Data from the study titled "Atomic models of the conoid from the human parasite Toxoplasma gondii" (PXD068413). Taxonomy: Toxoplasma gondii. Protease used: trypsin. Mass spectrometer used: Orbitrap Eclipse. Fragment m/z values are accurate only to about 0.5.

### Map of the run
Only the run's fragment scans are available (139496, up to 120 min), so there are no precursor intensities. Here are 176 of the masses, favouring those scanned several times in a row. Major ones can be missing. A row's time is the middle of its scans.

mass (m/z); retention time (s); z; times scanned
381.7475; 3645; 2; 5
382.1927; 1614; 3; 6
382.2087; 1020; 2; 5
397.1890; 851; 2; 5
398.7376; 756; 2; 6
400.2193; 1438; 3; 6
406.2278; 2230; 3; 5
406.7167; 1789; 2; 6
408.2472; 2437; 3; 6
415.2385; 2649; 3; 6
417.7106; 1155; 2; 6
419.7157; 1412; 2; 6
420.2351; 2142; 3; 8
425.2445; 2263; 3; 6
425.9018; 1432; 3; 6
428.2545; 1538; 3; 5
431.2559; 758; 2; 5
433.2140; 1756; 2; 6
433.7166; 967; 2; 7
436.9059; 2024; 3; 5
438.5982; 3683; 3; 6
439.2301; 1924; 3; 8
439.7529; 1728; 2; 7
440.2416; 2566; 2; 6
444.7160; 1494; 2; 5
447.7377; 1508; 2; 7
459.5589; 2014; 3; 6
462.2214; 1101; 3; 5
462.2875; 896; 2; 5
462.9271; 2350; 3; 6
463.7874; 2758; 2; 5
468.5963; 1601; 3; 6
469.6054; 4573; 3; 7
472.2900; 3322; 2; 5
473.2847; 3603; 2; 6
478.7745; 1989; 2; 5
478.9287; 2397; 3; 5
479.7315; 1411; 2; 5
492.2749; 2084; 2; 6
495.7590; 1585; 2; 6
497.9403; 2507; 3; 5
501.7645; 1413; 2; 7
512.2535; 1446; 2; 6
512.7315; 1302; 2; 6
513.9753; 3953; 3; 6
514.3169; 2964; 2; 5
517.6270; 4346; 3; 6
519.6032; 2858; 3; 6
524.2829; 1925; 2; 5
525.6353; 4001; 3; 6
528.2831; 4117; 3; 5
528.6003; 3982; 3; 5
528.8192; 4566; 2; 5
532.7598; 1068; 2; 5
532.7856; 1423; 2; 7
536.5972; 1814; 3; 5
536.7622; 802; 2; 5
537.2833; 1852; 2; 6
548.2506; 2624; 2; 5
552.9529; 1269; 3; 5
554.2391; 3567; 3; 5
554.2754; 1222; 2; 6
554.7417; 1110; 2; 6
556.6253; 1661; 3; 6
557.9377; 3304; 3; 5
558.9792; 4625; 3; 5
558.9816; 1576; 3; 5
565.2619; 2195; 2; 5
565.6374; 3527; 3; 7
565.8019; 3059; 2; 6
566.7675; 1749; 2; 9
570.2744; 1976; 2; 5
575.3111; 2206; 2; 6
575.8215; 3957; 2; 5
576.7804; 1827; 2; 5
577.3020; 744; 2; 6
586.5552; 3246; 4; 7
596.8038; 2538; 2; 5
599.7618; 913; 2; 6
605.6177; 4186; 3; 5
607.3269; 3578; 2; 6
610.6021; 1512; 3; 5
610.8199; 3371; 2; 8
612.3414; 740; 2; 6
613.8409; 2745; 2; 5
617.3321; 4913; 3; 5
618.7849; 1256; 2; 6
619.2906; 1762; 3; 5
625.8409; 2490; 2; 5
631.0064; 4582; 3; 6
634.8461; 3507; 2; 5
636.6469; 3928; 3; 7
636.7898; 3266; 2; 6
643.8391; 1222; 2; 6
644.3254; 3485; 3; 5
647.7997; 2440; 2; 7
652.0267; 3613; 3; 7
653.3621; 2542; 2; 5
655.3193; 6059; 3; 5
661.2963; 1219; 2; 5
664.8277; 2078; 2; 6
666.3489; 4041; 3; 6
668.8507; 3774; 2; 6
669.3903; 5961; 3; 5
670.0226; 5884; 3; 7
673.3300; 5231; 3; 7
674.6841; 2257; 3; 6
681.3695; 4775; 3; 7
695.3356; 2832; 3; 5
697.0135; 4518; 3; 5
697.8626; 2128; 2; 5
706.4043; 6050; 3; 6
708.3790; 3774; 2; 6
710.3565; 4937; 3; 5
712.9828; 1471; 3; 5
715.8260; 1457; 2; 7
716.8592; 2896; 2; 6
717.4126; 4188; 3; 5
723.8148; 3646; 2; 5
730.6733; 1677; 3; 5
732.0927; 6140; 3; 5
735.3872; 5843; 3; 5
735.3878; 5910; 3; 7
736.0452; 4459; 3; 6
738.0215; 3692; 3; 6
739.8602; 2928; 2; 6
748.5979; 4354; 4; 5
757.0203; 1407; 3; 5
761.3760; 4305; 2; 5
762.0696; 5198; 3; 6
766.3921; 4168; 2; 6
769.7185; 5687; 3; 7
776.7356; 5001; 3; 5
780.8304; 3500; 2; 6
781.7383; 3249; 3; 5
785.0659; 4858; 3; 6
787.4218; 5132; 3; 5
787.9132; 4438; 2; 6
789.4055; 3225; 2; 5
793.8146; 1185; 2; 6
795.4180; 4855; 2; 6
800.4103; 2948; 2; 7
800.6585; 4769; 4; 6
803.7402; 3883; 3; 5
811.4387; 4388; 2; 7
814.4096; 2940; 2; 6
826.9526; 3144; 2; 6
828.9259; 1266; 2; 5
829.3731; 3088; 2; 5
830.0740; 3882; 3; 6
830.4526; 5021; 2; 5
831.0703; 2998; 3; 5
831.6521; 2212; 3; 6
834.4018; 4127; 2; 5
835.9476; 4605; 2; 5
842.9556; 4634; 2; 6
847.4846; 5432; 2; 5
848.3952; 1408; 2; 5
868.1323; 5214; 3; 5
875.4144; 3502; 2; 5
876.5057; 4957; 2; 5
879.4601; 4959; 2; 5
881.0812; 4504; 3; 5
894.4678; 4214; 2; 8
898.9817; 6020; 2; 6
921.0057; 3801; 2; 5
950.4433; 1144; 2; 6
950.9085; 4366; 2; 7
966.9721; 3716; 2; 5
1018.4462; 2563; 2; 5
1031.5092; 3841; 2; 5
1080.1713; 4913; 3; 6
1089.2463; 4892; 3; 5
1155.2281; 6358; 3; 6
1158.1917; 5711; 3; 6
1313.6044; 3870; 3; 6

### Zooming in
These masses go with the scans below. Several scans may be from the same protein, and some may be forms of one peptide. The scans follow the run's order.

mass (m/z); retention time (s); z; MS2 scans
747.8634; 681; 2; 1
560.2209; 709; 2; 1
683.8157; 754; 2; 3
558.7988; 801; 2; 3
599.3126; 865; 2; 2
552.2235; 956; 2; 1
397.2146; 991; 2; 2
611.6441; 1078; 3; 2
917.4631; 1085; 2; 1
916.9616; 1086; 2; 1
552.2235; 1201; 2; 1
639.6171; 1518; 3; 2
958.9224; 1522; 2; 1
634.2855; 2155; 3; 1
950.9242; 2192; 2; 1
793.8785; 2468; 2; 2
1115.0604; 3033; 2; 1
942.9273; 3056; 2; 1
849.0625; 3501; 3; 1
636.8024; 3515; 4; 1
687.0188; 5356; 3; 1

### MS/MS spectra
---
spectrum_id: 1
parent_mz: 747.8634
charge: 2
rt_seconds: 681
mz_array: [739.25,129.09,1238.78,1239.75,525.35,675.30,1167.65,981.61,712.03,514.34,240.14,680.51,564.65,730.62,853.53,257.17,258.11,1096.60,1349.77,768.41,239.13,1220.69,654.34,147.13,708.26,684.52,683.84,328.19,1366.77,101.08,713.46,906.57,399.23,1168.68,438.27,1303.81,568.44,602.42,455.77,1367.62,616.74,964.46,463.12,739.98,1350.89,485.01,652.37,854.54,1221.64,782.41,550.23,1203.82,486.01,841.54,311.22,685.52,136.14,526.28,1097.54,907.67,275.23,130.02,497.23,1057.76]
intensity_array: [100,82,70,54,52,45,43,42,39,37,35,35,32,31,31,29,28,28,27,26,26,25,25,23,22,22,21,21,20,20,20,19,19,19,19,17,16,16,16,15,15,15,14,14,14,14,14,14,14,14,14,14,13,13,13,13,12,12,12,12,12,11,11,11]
Candidate: KQAADQAQESYQK (confident)
Source protein: 14-3-3 protein (TGME49_263090, A0A125YLJ4)
Ion assignments:
Imm-Y	136.14
y1	147.13
b2-NH3	240.14
b2	257.17
y2	275.23
b3-NH3	311.22
b3	328.19
b4	399.23
y3	438.27
b5	514.34
y4	525.35
y4 13C	526.28
y5	654.34
y12^2+	683.84
b7	713.46
parent-H2O^2+	739.25
y6	782.41
b8	841.54
y7	853.53
y7 13C	854.54
y8	981.61
y9	1096.60
y9 13C	1097.54
y10	1167.65
y10 13C	1168.68
b11	1220.69
y11	1238.78
y11 13C	1239.75
y12	1366.77
y12 13C	1367.62

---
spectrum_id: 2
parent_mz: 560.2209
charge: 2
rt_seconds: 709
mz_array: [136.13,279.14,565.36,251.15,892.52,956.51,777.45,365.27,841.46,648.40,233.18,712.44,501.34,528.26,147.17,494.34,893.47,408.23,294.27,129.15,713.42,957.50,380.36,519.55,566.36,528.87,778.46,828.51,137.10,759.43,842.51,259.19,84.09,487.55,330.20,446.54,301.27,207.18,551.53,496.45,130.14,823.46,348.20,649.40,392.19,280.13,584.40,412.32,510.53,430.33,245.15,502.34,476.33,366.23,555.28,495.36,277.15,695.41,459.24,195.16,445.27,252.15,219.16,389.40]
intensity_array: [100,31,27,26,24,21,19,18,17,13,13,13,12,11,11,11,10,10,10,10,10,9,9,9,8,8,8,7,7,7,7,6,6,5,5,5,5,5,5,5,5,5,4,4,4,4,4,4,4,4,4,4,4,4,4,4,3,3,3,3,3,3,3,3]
Candidate: YDEM[+15.9949]AEAM[+15.9949]K (confident)
Source protein: 14-3-3 protein (TGME49_263090, A0A125YLJ4)
Ion assignments:
y1-H2O	129.15
y1	147.17
a2	251.15
y2-NH3	277.15
b2	279.14
y2	294.27
y3	365.27
y3 13C	366.23
a3	380.36
b3	408.23
y4-H2O	476.33
y4	494.34
y4 13C	495.36
b4	555.28
y5	565.36
y5 13C	566.36
y6-NH3	695.41
y6	712.44
y7-H2O	823.46
y7	841.46
y7 13C	842.51
y8	956.51
y8 13C	957.50

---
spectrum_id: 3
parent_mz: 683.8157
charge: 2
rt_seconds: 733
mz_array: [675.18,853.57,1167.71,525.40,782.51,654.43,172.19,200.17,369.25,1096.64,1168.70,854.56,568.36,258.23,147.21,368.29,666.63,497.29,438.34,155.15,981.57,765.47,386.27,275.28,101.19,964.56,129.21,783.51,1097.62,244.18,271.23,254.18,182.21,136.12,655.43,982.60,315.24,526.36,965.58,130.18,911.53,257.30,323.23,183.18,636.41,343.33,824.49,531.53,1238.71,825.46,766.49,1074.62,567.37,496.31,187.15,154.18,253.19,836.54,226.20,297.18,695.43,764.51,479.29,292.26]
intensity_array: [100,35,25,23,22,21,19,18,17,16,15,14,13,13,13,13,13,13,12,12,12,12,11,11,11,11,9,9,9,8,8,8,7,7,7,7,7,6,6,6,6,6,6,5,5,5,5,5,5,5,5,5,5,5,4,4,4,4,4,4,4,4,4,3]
Relative to scan 1, this peptide measures about 128.10 Da lighter. Recurring here: scan 1's y4, y5, y6, y7, y8, y9, y10 and y11. Moved by the same mass: that scan's b3 to 200.17 (b2 here), b4 to 271.23 (b3 here), b5 to 386.27 (b4 here).
Candidate: QAADQAQESYQK (confident)
Source protein: 14-3-3 protein (TGME49_263090, A0A125YLJ4)
Ion assignments:
a1	101.19
y1-H2O	129.21
Imm-Y	136.12
y1	147.21
a2	172.19
b2-H2O	182.21
b2	200.17
b3-H2O	253.19
b3-NH3	254.18
y2-H2O	257.30
y2-NH3	258.23
b3	271.23
y2	275.28
b4-H2O	368.29
b4-NH3	369.25
b4	386.27
y3	438.34
b5-H2O	496.31
b5-NH3	497.29
y4	525.40
y4 13C	526.36
b6-H2O	567.37
b6-NH3	568.36
y5-H2O	636.41
y5	654.43
y5 13C	655.43
parent-H2O^2+	675.18
b7-H2O	695.43
y6-H2O	764.51
y6-NH3	765.47
y6-NH3 13C	766.49
y6	782.51
y6 13C	783.51
b8-H2O	824.49
y7-NH3	836.54
y7	853.57
y7 13C	854.56
b9-H2O	911.53
y8-NH3	964.56
y8-NH3 13C	965.58
y8	981.57
y8 13C	982.60
b10-H2O	1074.62
y9	1096.64
y9 13C	1097.62
y10	1167.71
y10 13C	1168.70
y11	1238.71

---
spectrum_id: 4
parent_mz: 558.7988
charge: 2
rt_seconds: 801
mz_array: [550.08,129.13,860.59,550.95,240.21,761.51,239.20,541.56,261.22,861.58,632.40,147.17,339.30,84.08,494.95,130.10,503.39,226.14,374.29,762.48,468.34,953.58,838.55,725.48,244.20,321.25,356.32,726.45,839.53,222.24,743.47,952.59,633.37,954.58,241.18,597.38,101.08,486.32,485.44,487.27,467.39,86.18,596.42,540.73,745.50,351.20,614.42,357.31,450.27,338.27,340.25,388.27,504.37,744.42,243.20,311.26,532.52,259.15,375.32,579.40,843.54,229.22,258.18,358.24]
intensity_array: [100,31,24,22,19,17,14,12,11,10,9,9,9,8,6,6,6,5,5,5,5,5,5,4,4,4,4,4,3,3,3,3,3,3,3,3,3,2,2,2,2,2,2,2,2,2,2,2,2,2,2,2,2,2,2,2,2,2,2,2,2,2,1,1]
Candidate: QKVEEELNK (confident)
Source protein: 14-3-3 protein (TGME49_263090, A0A125YLJ4)
Ion assignments:
Imm-L/I	86.18
a1	101.08
y1-H2O	129.13
y1	147.17
b2-H2O	239.20
b2-NH3	240.21
y2-NH3	244.20
y2	261.22
b3-NH3	339.30
y3	374.29
y3 13C	375.32
b4-H2O	467.39
b4-NH3	468.34
y8^2+	494.95
y4	503.39
y4 13C	504.37
parent-H2O^2+	550.08
b5-H2O	596.42
b5-NH3	597.38
y5	632.40
y5 13C	633.37
b6-H2O	725.48
y6	761.51
y6 13C	762.48
b7-H2O	838.55
y7	860.59
y7 13C	861.58
b8-H2O	952.59
b8-NH3	953.58
b8-NH3 13C	954.58

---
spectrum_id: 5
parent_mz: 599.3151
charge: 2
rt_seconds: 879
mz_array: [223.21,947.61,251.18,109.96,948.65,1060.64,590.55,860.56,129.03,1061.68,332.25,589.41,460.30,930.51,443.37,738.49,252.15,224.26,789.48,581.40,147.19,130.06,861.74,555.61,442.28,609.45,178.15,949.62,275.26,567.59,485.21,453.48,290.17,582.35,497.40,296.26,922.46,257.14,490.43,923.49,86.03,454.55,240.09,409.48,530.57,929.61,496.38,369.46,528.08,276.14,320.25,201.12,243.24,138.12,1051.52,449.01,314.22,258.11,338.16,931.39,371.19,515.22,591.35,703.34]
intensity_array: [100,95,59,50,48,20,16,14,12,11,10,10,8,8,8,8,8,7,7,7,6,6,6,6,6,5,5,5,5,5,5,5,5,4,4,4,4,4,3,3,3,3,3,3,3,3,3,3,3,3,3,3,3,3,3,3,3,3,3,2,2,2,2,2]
Candidate: HISASLEQGQK (confident)
Source protein: Histone family DNA-binding protein (TGME49_227970, S8F1A0)
Ion assignments:
y1	147.19
a2	223.21
b2	251.18
y2-H2O	257.14
y2	275.26
y3-H2O	314.22
b3-H2O	320.25
y3	332.25
b3	338.16
y4-H2O	442.28
y4-NH3	443.37
y4	460.30
b5	496.38
a6	581.40
y5	589.41
parent-H2O^2+	590.55
b6	609.45
b7	738.49
y7	789.48
y8	860.56
y8 13C	861.74
b9	923.49
y9-H2O	929.61
y9-NH3	930.51
y9-NH3 13C	931.39
y9	947.61
y9 13C	948.65
b10	1051.52
y10	1060.64
y10 13C	1061.68

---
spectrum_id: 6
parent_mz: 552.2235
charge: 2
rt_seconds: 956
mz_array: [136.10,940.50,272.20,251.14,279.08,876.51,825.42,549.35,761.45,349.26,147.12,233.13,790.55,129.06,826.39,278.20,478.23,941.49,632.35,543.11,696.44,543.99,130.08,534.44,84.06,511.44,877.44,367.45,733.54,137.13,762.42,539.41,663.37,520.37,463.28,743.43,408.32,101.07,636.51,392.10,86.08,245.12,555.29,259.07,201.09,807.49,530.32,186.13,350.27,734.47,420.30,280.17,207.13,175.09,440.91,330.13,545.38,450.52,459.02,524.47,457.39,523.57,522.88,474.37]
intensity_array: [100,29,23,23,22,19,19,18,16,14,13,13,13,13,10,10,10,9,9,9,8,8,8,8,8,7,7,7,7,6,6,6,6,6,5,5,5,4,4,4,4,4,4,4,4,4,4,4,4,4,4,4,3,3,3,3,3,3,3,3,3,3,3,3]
Relative to scan 2, the neutral mass is about 15.99 Da lighter. Shared peaks include that scan's b2, b3, b4 and y1. Moved by the same mass: scan 2's y2 to 278.20, y3 to 349.26, y4 to 478.23, y5 to 549.35, y6 to 696.44.
Candidate: YDEM[+15.9949]AEAMK (confident)
Source protein: 14-3-3 protein (TGME49_263090, A0A125YLJ4)
Ion assignments:
y1	147.12
a2	251.14
y2	278.20
b2	279.08
y3	349.26
y3 13C	350.27
b3	408.32
y4	478.23
parent-H2O^2+	543.11
y5	549.35
b4	555.29
y6	696.44
y7-H2O	807.49
y7	825.42
b7	826.39
y8	940.50
y8 13C	941.49

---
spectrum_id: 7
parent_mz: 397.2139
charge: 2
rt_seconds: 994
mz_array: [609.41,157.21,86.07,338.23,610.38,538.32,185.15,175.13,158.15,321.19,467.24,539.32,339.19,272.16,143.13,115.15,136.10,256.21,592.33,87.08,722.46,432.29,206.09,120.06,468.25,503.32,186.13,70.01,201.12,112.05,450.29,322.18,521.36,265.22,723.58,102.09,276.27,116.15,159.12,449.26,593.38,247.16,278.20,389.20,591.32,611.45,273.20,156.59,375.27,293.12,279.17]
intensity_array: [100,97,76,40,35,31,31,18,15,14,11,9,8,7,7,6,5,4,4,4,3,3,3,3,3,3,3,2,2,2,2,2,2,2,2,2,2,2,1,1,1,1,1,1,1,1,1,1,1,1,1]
Candidate: ALAAEYR (confident)
Source protein: 14-3-3 protein (TGME49_263090, A0A125YLJ4)
Ion assignments:
Imm-L/I	86.07
Imm-Y	136.10
a2	157.21
y1	175.13
b2	185.15
b3	256.21
y2-NH3	321.19
y2	338.23
y3-NH3	450.29
y3	467.24
y3 13C	468.25
y4-NH3	521.36
y4	538.32
y4 13C	539.32
y5-NH3	592.33
y5-NH3 13C	593.38
y5	609.41
y5 13C	610.38
y6	722.46
y6 13C	723.58

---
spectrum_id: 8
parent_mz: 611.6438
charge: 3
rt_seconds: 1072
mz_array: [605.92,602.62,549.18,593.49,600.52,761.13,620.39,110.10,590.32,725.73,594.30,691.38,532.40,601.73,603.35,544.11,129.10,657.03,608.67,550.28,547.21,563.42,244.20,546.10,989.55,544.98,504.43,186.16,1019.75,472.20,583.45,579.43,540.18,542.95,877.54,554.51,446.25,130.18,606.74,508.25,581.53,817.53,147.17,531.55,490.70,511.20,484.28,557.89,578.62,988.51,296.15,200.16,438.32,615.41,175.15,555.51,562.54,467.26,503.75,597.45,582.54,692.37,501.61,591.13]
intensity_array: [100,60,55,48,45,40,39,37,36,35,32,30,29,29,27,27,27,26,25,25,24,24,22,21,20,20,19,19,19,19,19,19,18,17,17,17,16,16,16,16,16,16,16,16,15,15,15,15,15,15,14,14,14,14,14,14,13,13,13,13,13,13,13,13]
Candidate: QAIAHIQENHAAGPGYR (confident)
Source protein: Histone family DNA-binding protein (TGME49_227970, S8F1A0)
Ion assignments:
Imm-H	110.10
y1	175.15
b2	200.16
b3-NH3	296.15
b8^2+	446.25
y9^2+	472.20
b9^2+	503.75
y5	549.18
y5 13C	550.28
y11^2+	600.52
y6-NH3	603.35
parent-H2O^3+	605.92
y6	620.39
y12^2+	657.03
y7	691.38
y7 13C	692.37
y13^2+	725.73
y14^2+	761.13
y15^2+	817.53

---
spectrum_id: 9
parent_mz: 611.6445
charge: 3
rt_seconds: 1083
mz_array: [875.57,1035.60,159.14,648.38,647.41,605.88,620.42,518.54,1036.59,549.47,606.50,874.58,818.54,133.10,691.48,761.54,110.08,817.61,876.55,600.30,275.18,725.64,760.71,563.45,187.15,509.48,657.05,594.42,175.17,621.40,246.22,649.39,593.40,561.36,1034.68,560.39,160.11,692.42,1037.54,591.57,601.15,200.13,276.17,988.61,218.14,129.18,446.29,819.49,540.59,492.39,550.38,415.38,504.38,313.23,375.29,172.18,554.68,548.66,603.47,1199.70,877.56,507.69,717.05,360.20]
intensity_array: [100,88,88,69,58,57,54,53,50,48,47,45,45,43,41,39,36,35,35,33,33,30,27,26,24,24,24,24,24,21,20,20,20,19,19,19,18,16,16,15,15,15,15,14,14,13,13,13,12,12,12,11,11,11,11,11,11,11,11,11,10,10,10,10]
The same precursor as scan 8 and at about the same time. Recurring here: that scan's y1, y5, y6, y7, y11^2+, y12^2+, y13^2+ and y15^2+.
Candidate: QAIAHIQENHAAGPGYR (confident)
Source protein: Histone family DNA-binding protein (TGME49_227970, S8F1A0)
Ion assignments:
Imm-H	110.08
a2	172.18
y1	175.17
b2	200.13
y5^2+	275.18
b3	313.23
b8^2+	446.29
y4	492.39
b5-NH3	504.38
y5	549.47
y5 13C	550.38
y11-H2O^2+	591.57
y11^2+	600.30
y6-NH3	603.47
parent-H2O^3+	605.88
y6	620.42
y6 13C	621.40
y12^2+	657.05
y7	691.48
y7 13C	692.42
y13^2+	725.64
y15^2+	817.61
y11	1199.70

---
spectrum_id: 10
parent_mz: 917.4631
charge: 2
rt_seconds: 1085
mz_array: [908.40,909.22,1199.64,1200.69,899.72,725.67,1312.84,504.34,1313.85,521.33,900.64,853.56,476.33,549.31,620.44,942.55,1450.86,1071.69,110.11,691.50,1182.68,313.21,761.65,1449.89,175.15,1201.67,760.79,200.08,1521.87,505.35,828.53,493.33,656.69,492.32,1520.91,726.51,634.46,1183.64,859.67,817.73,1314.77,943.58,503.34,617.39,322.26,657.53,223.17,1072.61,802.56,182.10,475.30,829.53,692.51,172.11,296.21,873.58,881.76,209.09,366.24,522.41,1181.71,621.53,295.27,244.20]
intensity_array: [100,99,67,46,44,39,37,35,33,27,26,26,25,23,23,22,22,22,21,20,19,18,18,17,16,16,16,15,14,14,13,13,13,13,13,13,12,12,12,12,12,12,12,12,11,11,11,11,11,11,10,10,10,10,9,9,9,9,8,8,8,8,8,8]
Candidate: QAIAHIQENHAAGPGYR picked at isotope +1 (confident)
Source protein: Histone family DNA-binding protein (TGME49_227970, S8F1A0)
Ion assignments:
Imm-H	110.11
a2	172.11
y1	175.15
b2-H2O	182.10
b2	200.08
b3-H2O	295.27
b3-NH3	296.21
b3	313.21
b4-H2O	366.24
y4-NH3	475.30
y4	492.32
a5	493.33
b5-H2O	503.34
b5-NH3	504.34
b5-NH3 13C	505.35
b5	521.33
b5 13C	522.41
y5	549.31
b6-NH3	617.39
y6	620.44
y6 13C	621.53
b6	634.46
y7	691.50
y7 13C	692.51
y13^2+	725.67
y15^2+	817.73
y8	828.53
b8-H2O	873.58
parent-H2O^2+	908.40
y9	942.55
y9 13C	943.58
y10	1071.69
y10 13C	1072.61
y11-H2O	1181.71
y11-NH3	1182.68
y11-NH3 13C	1183.64
y11	1199.64
y11 13C	1200.69
y12	1312.84
y12 13C	1313.85
y13	1449.89
y14	1520.91
y14 13C	1521.87

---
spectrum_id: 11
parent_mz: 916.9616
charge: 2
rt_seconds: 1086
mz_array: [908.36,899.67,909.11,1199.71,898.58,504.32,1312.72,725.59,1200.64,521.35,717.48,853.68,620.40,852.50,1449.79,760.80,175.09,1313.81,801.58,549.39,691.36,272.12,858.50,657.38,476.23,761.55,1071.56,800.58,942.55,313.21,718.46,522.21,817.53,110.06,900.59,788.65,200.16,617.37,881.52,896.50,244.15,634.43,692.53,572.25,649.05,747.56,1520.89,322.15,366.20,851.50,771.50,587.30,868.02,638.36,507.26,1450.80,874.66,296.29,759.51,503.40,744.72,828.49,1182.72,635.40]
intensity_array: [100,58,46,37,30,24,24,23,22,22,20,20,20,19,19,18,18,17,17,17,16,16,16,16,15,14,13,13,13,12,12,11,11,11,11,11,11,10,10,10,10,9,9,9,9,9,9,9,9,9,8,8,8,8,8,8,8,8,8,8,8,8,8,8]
Same neutral mass as scan 8, in a different charge state and at about the same time. Recurring here: that scan's b2, y1, y5, y6, y7, y13^2+ and y15^2+.
Candidate: QAIAHIQENHAAGPGYR (confident)
Source protein: Histone family DNA-binding protein (TGME49_227970, S8F1A0)
Ion assignments:
Imm-H	110.06
y1	175.09
b2	200.16
b3-NH3	296.29
b3	313.21
b4-H2O	366.20
b5-H2O	503.40
b5-NH3	504.32
b5	521.35
y5	549.39
b6-NH3	617.37
y6	620.40
b6	634.43
y7	691.36
y7 13C	692.53
y13^2+	725.59
y15^2+	817.53
y8	828.49
b8-NH3	874.66
parent-H2O^2+	908.36
y9	942.55
y10	1071.56
y11-NH3	1182.72
y11	1199.71
y11 13C	1200.64
y12	1312.72
y12 13C	1313.81
y13	1449.79
y13 13C	1450.80
y14	1520.89

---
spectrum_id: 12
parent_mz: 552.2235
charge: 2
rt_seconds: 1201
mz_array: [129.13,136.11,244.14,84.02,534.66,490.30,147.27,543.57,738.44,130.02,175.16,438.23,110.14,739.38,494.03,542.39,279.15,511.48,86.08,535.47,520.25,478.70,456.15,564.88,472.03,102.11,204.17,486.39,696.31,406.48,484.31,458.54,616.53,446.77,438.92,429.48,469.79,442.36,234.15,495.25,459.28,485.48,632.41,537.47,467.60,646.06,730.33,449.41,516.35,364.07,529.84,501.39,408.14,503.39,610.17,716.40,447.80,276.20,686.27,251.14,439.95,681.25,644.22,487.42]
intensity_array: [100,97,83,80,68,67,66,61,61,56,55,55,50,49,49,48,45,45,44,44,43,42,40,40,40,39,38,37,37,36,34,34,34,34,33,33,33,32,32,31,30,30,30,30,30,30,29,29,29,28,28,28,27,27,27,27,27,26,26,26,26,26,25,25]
Same precursor as scan 6, but 4 min later. A modification may sit on another residue here, which would move the fragments between the two sites. Recurring here: that scan's b2, b3, y1 and y6.
Candidate: YDEMAEAM[+15.9949]K (confident)
Source protein: 14-3-3 protein (TGME49_263090, A0A125YLJ4)
Ion assignments:
y1-H2O	129.13
y1	147.27
a2	251.14
y2-H2O	276.20
b2	279.15
b3	408.14
y4	494.03
parent-H2O^2+	543.57
b5	610.17
y6	696.31

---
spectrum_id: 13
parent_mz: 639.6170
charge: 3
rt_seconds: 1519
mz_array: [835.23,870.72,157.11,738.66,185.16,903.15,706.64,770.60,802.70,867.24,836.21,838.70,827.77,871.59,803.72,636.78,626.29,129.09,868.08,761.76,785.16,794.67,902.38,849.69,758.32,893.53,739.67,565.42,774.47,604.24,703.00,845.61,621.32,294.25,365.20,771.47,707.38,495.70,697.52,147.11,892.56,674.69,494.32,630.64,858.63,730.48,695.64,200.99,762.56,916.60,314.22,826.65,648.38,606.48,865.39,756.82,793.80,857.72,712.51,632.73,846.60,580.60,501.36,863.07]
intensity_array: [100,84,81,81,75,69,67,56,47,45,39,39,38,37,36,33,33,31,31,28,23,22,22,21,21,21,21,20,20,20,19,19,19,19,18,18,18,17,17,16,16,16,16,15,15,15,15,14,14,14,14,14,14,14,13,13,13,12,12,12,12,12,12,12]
Compared with scan 2, this peptide measures about 797.40 Da heavier. Recurring here: that scan's y1, y2, y3, y4 and y5.
Candidate: LAEQAERYDEM[+15.9949]AEAM[+15.9949]K (confident)
Source protein: 14-3-3 protein (TGME49_263090, A0A125YLJ4)
Ion assignments:
y1-H2O	129.09
y1	147.11
a2	157.11
b2	185.16
y2	294.25
b3	314.22
y3	365.20
y4	494.32
y5	565.42
y11^2+	703.00
b12^2+ or y6	712.51
y12^2+	738.66
y13^2+	802.70
y14^2+	867.24
y15^2+	902.38

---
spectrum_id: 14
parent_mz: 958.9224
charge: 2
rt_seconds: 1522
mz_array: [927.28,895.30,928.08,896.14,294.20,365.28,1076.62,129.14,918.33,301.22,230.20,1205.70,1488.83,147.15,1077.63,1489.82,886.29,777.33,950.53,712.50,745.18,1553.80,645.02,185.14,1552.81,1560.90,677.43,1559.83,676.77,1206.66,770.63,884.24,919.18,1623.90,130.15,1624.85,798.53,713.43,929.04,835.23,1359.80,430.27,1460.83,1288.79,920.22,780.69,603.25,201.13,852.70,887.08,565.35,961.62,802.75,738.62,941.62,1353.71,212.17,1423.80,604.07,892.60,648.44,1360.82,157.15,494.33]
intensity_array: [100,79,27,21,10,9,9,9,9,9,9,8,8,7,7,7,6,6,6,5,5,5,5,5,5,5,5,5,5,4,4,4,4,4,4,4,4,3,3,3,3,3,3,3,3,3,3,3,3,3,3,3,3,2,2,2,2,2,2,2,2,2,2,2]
Same neutral mass as scan 13, at another charge and at about the same time. Recurring here: scan 13's b2, y1, y2, y3, y4, y5 and y12^2+.
Candidate: LAEQAERYDEM[+15.9949]AEAM[+15.9949]K (confident)
Source protein: 14-3-3 protein (TGME49_263090, A0A125YLJ4)
Ion assignments:
y1-H2O	129.14
y1	147.15
a2	157.15
b2	185.14
y2	294.20
y3	365.28
y4	494.33
y5	565.35
y6	712.50
y12^2+	738.62
a7	770.63
b7-H2O	780.69
b7	798.53
b8	961.62
b9	1076.62
b9 13C	1077.63
b10	1205.70
b10 13C	1206.66
b12	1423.80
b13	1552.81
b13 13C	1553.80
b14	1623.90
b14 13C	1624.85

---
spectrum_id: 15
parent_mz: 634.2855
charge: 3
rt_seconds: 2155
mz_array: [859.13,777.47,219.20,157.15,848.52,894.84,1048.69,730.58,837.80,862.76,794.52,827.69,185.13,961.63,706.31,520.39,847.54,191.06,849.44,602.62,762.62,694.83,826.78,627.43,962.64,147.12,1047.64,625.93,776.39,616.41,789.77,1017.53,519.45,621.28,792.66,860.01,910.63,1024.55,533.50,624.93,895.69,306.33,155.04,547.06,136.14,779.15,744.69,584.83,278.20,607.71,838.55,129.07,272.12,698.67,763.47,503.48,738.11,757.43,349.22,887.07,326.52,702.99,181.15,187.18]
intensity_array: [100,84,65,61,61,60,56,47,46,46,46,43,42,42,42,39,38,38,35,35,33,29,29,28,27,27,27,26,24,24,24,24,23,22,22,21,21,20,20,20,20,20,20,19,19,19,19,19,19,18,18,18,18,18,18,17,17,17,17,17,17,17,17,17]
Relative to scan 13, the neutral mass is about 15.99 Da lighter. The peaks in common include scan 13's b2 and y1. Shifted by that mass, divided by the ion's charge: that scan's y2 to 278.20, y3 to 349.22, y11^2+ to 694.83, y12^2+ to 730.58, y13^2+ to 794.52.
Candidate: LAEQAERYDEM[+15.9949]AEAMK (confident)
Source protein: 14-3-3 protein (TGME49_263090, A0A125YLJ4)
Ion assignments:
y1-H2O	129.07
Imm-Y	136.14
y1	147.12
a2	157.15
b2	185.13
y2	278.20
y3	349.22
y11^2+	694.83
y12^2+	730.58
y13^2+	794.52
y14^2+	859.13
y15^2+	894.84
b8	961.63
b8 13C	962.64

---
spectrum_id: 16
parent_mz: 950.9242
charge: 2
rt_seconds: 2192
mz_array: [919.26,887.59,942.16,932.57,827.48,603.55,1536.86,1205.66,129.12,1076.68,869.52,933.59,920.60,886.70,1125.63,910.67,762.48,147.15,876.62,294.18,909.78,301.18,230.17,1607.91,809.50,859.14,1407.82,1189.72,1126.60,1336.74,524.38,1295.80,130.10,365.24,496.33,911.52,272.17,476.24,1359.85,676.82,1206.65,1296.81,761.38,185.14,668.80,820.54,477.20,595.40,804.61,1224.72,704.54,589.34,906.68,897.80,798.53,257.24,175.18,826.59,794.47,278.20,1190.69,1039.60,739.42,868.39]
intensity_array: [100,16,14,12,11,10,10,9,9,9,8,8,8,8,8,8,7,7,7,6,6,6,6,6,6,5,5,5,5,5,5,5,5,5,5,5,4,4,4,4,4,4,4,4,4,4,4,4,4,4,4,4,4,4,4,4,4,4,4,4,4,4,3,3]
Same neutral mass as scan 15, in a different charge state. A modification may sit on another residue here, which would move the fragments between the two sites. Shared peaks include scan 15's b2, y1, y13^2+ and y14^2+.
Candidate: LAEQAERYDEMAEAM[+15.9949]K (confident)
Source protein: 14-3-3 protein (TGME49_263090, A0A125YLJ4)
Ion assignments:
y1-H2O	129.12
y1	147.15
b2	185.14
y2	294.18
y3	365.24
y4-H2O	476.24
b5-NH3	496.33
b10^2+	603.55
y13^2+	794.47
b7	798.53
y14^2+	859.14
parent-H2O^2+	942.16
b9	1076.68
b10	1205.66
b10 13C	1206.65
b11	1336.74
b12	1407.82
b13	1536.86
b14	1607.91

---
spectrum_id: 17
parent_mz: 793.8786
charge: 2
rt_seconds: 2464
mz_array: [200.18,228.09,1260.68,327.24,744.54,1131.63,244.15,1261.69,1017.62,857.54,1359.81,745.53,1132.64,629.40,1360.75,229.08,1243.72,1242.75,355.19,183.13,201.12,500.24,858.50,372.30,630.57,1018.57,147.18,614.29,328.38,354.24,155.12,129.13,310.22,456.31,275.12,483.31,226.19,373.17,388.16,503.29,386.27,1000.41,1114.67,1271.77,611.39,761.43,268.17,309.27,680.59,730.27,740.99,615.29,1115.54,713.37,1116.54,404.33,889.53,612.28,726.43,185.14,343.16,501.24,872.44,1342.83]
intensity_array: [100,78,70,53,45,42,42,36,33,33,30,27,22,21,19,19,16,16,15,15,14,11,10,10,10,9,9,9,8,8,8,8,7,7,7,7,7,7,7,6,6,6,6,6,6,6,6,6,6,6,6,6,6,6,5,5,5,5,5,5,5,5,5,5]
Candidate: NLVENC[+57.0215]LDEQQPK (confident)
Source protein: 14-3-3 protein (TGME49_263090, A0A125YLJ4)
Ion assignments:
y1-H2O	129.13
y1	147.18
a2	200.18
y2-H2O	226.19
b2	228.09
y2	244.15
b3-H2O	309.27
b3-NH3	310.22
b3	327.24
y3-H2O	354.24
y3-NH3	355.19
y3	372.30
b4	456.31
y4-NH3	483.31
y4	500.24
y4 13C	501.24
y5-H2O	611.39
y5	629.40
y5 13C	630.57
y11^2+	680.59
b6-NH3	713.37
y6-H2O	726.43
b6	730.27
y6	744.54
y6 13C	745.53
y7	857.54
y7 13C	858.50
y8-NH3	1000.41
y8	1017.62
y8 13C	1018.57
y9-NH3	1114.67
y9-NH3 13C	1115.54
y9	1131.63
y9 13C	1132.64
y10-H2O	1242.75
y10-NH3	1243.72
y10	1260.68
y10 13C	1261.69
y11	1359.81
y11 13C	1360.75

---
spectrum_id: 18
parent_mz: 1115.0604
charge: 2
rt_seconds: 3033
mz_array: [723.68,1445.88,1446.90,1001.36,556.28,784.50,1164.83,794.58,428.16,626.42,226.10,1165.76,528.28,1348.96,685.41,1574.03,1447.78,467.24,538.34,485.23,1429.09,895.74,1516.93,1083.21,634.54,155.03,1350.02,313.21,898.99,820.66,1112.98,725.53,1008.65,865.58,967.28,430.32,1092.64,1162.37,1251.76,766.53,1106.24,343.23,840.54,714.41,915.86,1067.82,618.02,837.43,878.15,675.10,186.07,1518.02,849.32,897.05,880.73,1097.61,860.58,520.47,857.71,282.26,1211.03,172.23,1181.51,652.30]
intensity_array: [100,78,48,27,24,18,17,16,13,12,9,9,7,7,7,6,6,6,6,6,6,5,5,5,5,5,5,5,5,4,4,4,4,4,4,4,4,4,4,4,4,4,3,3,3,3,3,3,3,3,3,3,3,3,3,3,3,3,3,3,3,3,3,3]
Candidate: EVPGASDGAPPSPTATPAPVSPAR (confident)
Source protein: Uncharacterized protein (TGME49_224990, S8EUA2)
Ion assignments:
y3	343.23
y4	430.32
y6	626.42
y14^2+	675.10
a8	685.41
y15^2+	723.68
b9-H2O	766.53
b9	784.50
y8	794.58
y9	895.74
y22^2+	1001.36
y11	1067.82
parent-H2O^2+	1106.24
y12	1164.83
y12 13C	1165.76
y13	1251.76
y14	1348.96
y14 13C	1350.02
y15	1445.88
y15 13C	1446.90
y16	1516.93
y16 13C	1518.02
y17	1574.03

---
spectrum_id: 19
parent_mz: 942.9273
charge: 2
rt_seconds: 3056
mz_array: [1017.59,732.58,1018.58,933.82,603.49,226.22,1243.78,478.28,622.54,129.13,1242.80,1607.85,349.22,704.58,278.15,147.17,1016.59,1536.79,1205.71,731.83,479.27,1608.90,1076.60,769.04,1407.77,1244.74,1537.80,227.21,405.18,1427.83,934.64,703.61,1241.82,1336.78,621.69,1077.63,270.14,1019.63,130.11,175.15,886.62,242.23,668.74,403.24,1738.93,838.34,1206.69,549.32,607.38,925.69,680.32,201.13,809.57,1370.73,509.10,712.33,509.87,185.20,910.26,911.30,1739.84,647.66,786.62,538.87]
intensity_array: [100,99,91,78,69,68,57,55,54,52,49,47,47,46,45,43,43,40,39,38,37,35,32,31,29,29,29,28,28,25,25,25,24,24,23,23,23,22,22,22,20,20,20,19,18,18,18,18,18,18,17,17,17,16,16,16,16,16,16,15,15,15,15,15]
Relative to scan 16, this peptide measures about 15.99 Da lighter. Recurring here: scan 16's b9, b10, b10^2+, b11, b12, b13, b14 and y1. Moved by the same mass, divided by the ion's charge: scan 16's y2 to 278.15, y3 to 349.22, y13^2+ to 786.62.
Candidate: LAEQAERYDEMAEAMK (confident)
Source protein: 14-3-3 protein (TGME49_263090, A0A125YLJ4)
Ion assignments:
y1-H2O	129.13
y1	147.17
b2	185.20
y2	278.15
y3	349.22
y4	478.28
b9^2+	538.87
y5	549.32
b10^2+	603.49
y10^2+	622.54
y6	680.32
b12^2+	704.58
b13^2+	769.04
y13^2+	786.62
y7	809.57
y15^2+	886.62
parent-H2O^2+	933.82
b9	1076.60
b9 13C	1077.63
b10	1205.71
b10 13C	1206.69
y10	1243.78
y10 13C	1244.74
b11	1336.78
b12	1407.77
b13	1536.79
b13 13C	1537.80
b14	1607.85
b14 13C	1608.90
b15	1738.93
b15 13C	1739.84

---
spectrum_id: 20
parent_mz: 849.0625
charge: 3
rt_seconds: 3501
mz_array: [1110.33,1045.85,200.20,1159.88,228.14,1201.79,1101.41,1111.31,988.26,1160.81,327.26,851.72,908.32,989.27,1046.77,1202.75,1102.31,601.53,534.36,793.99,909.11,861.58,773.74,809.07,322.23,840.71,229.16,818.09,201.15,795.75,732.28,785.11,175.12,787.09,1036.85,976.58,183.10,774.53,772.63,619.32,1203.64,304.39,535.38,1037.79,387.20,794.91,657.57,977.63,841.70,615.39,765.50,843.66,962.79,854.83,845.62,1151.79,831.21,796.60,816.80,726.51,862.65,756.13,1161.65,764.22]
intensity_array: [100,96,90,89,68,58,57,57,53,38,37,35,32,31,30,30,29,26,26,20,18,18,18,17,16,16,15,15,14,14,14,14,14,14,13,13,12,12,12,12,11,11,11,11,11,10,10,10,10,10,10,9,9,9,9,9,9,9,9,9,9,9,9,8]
Against scan 17, the neutral mass is about 958.42 Da heavier. Recurring here: that scan's b2 and b3. Moved by the same mass, divided by the ion's charge: that scan's y11^2+ to 1159.88 (y19^2+ here).
Candidate: NLVEN[+0.9840]C[+57.0215]LDEQQPKDELSVEER (possible); or NLVENC[+57.0215]LDEQ[+0.9840]QPKDELSVEER (unlikely); or NLVENC[+57.0215]LDEQQ[+0.9840]PKDELSVEER (unlikely)
These differ only in where the modification sits.
Source protein: 14-3-3 protein (TGME49_263090, A0A125YLJ4)
Ion assignments for the first candidate:
y1	175.12
a2	200.20
b2	228.14
y2	304.39
b3	327.26
y10^2+	601.53
y5	619.32
y6	732.28
y19^3+	773.74
y13^2+	793.99
y14^2+	851.72
y7	861.58
y7 13C	862.65
y15^2+	908.32
y8	976.58
y8 13C	977.63
y16^2+	988.26
y17^2+	1045.85
y18^2+	1110.33
y19^2+	1159.88
y10	1201.79
y10 13C	1202.75

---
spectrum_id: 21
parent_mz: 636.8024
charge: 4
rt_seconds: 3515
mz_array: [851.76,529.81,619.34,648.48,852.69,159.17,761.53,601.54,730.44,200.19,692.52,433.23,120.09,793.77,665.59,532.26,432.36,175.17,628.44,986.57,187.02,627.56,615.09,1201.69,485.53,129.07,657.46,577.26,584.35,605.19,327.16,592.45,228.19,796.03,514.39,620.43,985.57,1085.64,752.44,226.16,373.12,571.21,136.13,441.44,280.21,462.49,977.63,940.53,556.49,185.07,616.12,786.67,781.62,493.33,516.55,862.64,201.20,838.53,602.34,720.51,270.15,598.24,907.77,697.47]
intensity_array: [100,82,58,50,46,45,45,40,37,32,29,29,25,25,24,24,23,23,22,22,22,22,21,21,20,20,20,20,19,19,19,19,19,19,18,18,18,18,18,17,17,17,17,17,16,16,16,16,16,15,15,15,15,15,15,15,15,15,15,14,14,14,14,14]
Relative to scan 17, this peptide measures about 957.44 Da heavier. Shared peaks include that scan's b2, b3 and b6. Moved by the same mass: scan 17's y2 to 1201.69 (y10 here).
Candidate: NLVENC[+57.0215]LDEQQPKDELSVEER (confident)
Source protein: 14-3-3 protein (TGME49_263090, A0A125YLJ4)
Ion assignments:
y1	175.17
a2	200.19
b2	228.19
b3	327.16
y3	433.23
y13^3+	529.81
y4	532.26
y10-H2O^2+	592.45
y10^2+	601.54
y5	619.34
y5 13C	620.43
y11^2+	665.59
b6	730.44
y14^2+	851.76
b8-H2O	940.53
y10	1201.69

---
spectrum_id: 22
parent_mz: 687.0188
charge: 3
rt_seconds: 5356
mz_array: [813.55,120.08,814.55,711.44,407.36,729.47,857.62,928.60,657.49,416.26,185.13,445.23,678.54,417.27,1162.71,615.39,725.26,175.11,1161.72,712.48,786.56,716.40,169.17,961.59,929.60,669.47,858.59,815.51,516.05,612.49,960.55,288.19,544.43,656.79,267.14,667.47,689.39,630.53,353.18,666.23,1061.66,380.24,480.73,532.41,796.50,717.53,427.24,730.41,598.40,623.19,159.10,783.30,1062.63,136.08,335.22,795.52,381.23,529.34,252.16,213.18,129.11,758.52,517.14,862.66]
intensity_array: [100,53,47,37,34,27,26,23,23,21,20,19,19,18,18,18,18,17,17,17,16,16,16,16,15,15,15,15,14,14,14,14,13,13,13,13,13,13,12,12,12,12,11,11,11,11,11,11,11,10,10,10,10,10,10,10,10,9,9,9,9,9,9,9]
Candidate: TGEQLTVPATTFPTFSFSK (confident)
Source protein: Histone family DNA-binding protein (TGME49_227970, S8F1A0)
Ion assignments:
Imm-F	120.08
b2	159.10
b3	288.19
y7^2+	407.36
b4	416.26
b5	529.34
y5-NH3	598.40
y5	615.39
b6	630.53
y12^2+	666.23
b7-H2O	711.44
b7-H2O 13C	712.48
y6	716.40
b7	729.47
b7 13C	730.41
y7-H2O	795.52
b15^2+ or y7-NH3	796.50
y7	813.55
y7 13C	814.55
y8	960.55
y9	1061.66
y9 13C	1062.63
y10	1162.71

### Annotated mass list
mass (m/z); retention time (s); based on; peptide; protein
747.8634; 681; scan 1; KQAADQAQESYQK; 14-3-3 protein (A0A125YLJ4)
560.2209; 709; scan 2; YDEM[+15.9949]AEAM[+15.9949]K; 14-3-3 protein (A0A125YLJ4)
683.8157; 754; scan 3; QAADQAQESYQK; 14-3-3 protein (A0A125YLJ4)
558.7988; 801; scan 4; QKVEEELNK; 14-3-3 protein (A0A125YLJ4)
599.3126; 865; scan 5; HISASLEQGQK; Histone family DNA-binding protein (S8F1A0)
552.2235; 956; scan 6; YDEM[+15.9949]AEAMK; 14-3-3 protein (A0A125YLJ4)
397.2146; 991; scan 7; ALAAEYR; 14-3-3 protein (A0A125YLJ4)
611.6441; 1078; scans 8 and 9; QAIAHIQENHAAGPGYR; Histone family DNA-binding protein (S8F1A0)
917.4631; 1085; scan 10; QAIAHIQENHAAGPGYR picked at isotope +1; Histone family DNA-binding protein (S8F1A0)
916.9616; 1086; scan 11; QAIAHIQENHAAGPGYR; Histone family DNA-binding protein (S8F1A0)
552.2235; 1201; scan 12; YDEMAEAM[+15.9949]K; 14-3-3 protein (A0A125YLJ4)
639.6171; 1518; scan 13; LAEQAERYDEM[+15.9949]AEAM[+15.9949]K; 14-3-3 protein (A0A125YLJ4)
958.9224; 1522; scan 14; LAEQAERYDEM[+15.9949]AEAM[+15.9949]K; 14-3-3 protein (A0A125YLJ4)
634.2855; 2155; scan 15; LAEQAERYDEM[+15.9949]AEAMK; 14-3-3 protein (A0A125YLJ4)
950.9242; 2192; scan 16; LAEQAERYDEMAEAM[+15.9949]K; 14-3-3 protein (A0A125YLJ4)
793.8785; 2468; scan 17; NLVENC[+57.0215]LDEQQPK; 14-3-3 protein (A0A125YLJ4)
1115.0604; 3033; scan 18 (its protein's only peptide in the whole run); EVPGASDGAPPSPTATPAPVSPAR; Uncharacterized protein (S8EUA2) (rests on one peptide)
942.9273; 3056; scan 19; LAEQAERYDEMAEAMK; 14-3-3 protein (A0A125YLJ4)
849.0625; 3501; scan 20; NLVEN[+0.9840]C[+57.0215]LDEQQPKDELSVEER (site uncertain); 14-3-3 protein (A0A125YLJ4)
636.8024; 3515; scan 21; NLVENC[+57.0215]LDEQQPKDELSVEER; 14-3-3 protein (A0A125YLJ4)
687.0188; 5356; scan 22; TGEQLTVPATTFPTFSFSK; Histone family DNA-binding protein (S8F1A0)

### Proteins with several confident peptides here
- Scans 1, 2, 3, 4, 6, 7, 12, 13, 14, 15, 16, 17, 19, 20 and 21: 8 peptides of 14-3-3 protein (TGME49_263090, A0A125YLJ4). These scans cover residues 75-111, 149-164 and 211-223 of its 323 residues.
- Scans 5, 8, 9, 10, 11 and 22: 3 peptides of Histone family DNA-binding protein (TGME49_227970, S8F1A0). These scans cover residues 50-66, 151-161 and 185-203 of its 235 residues.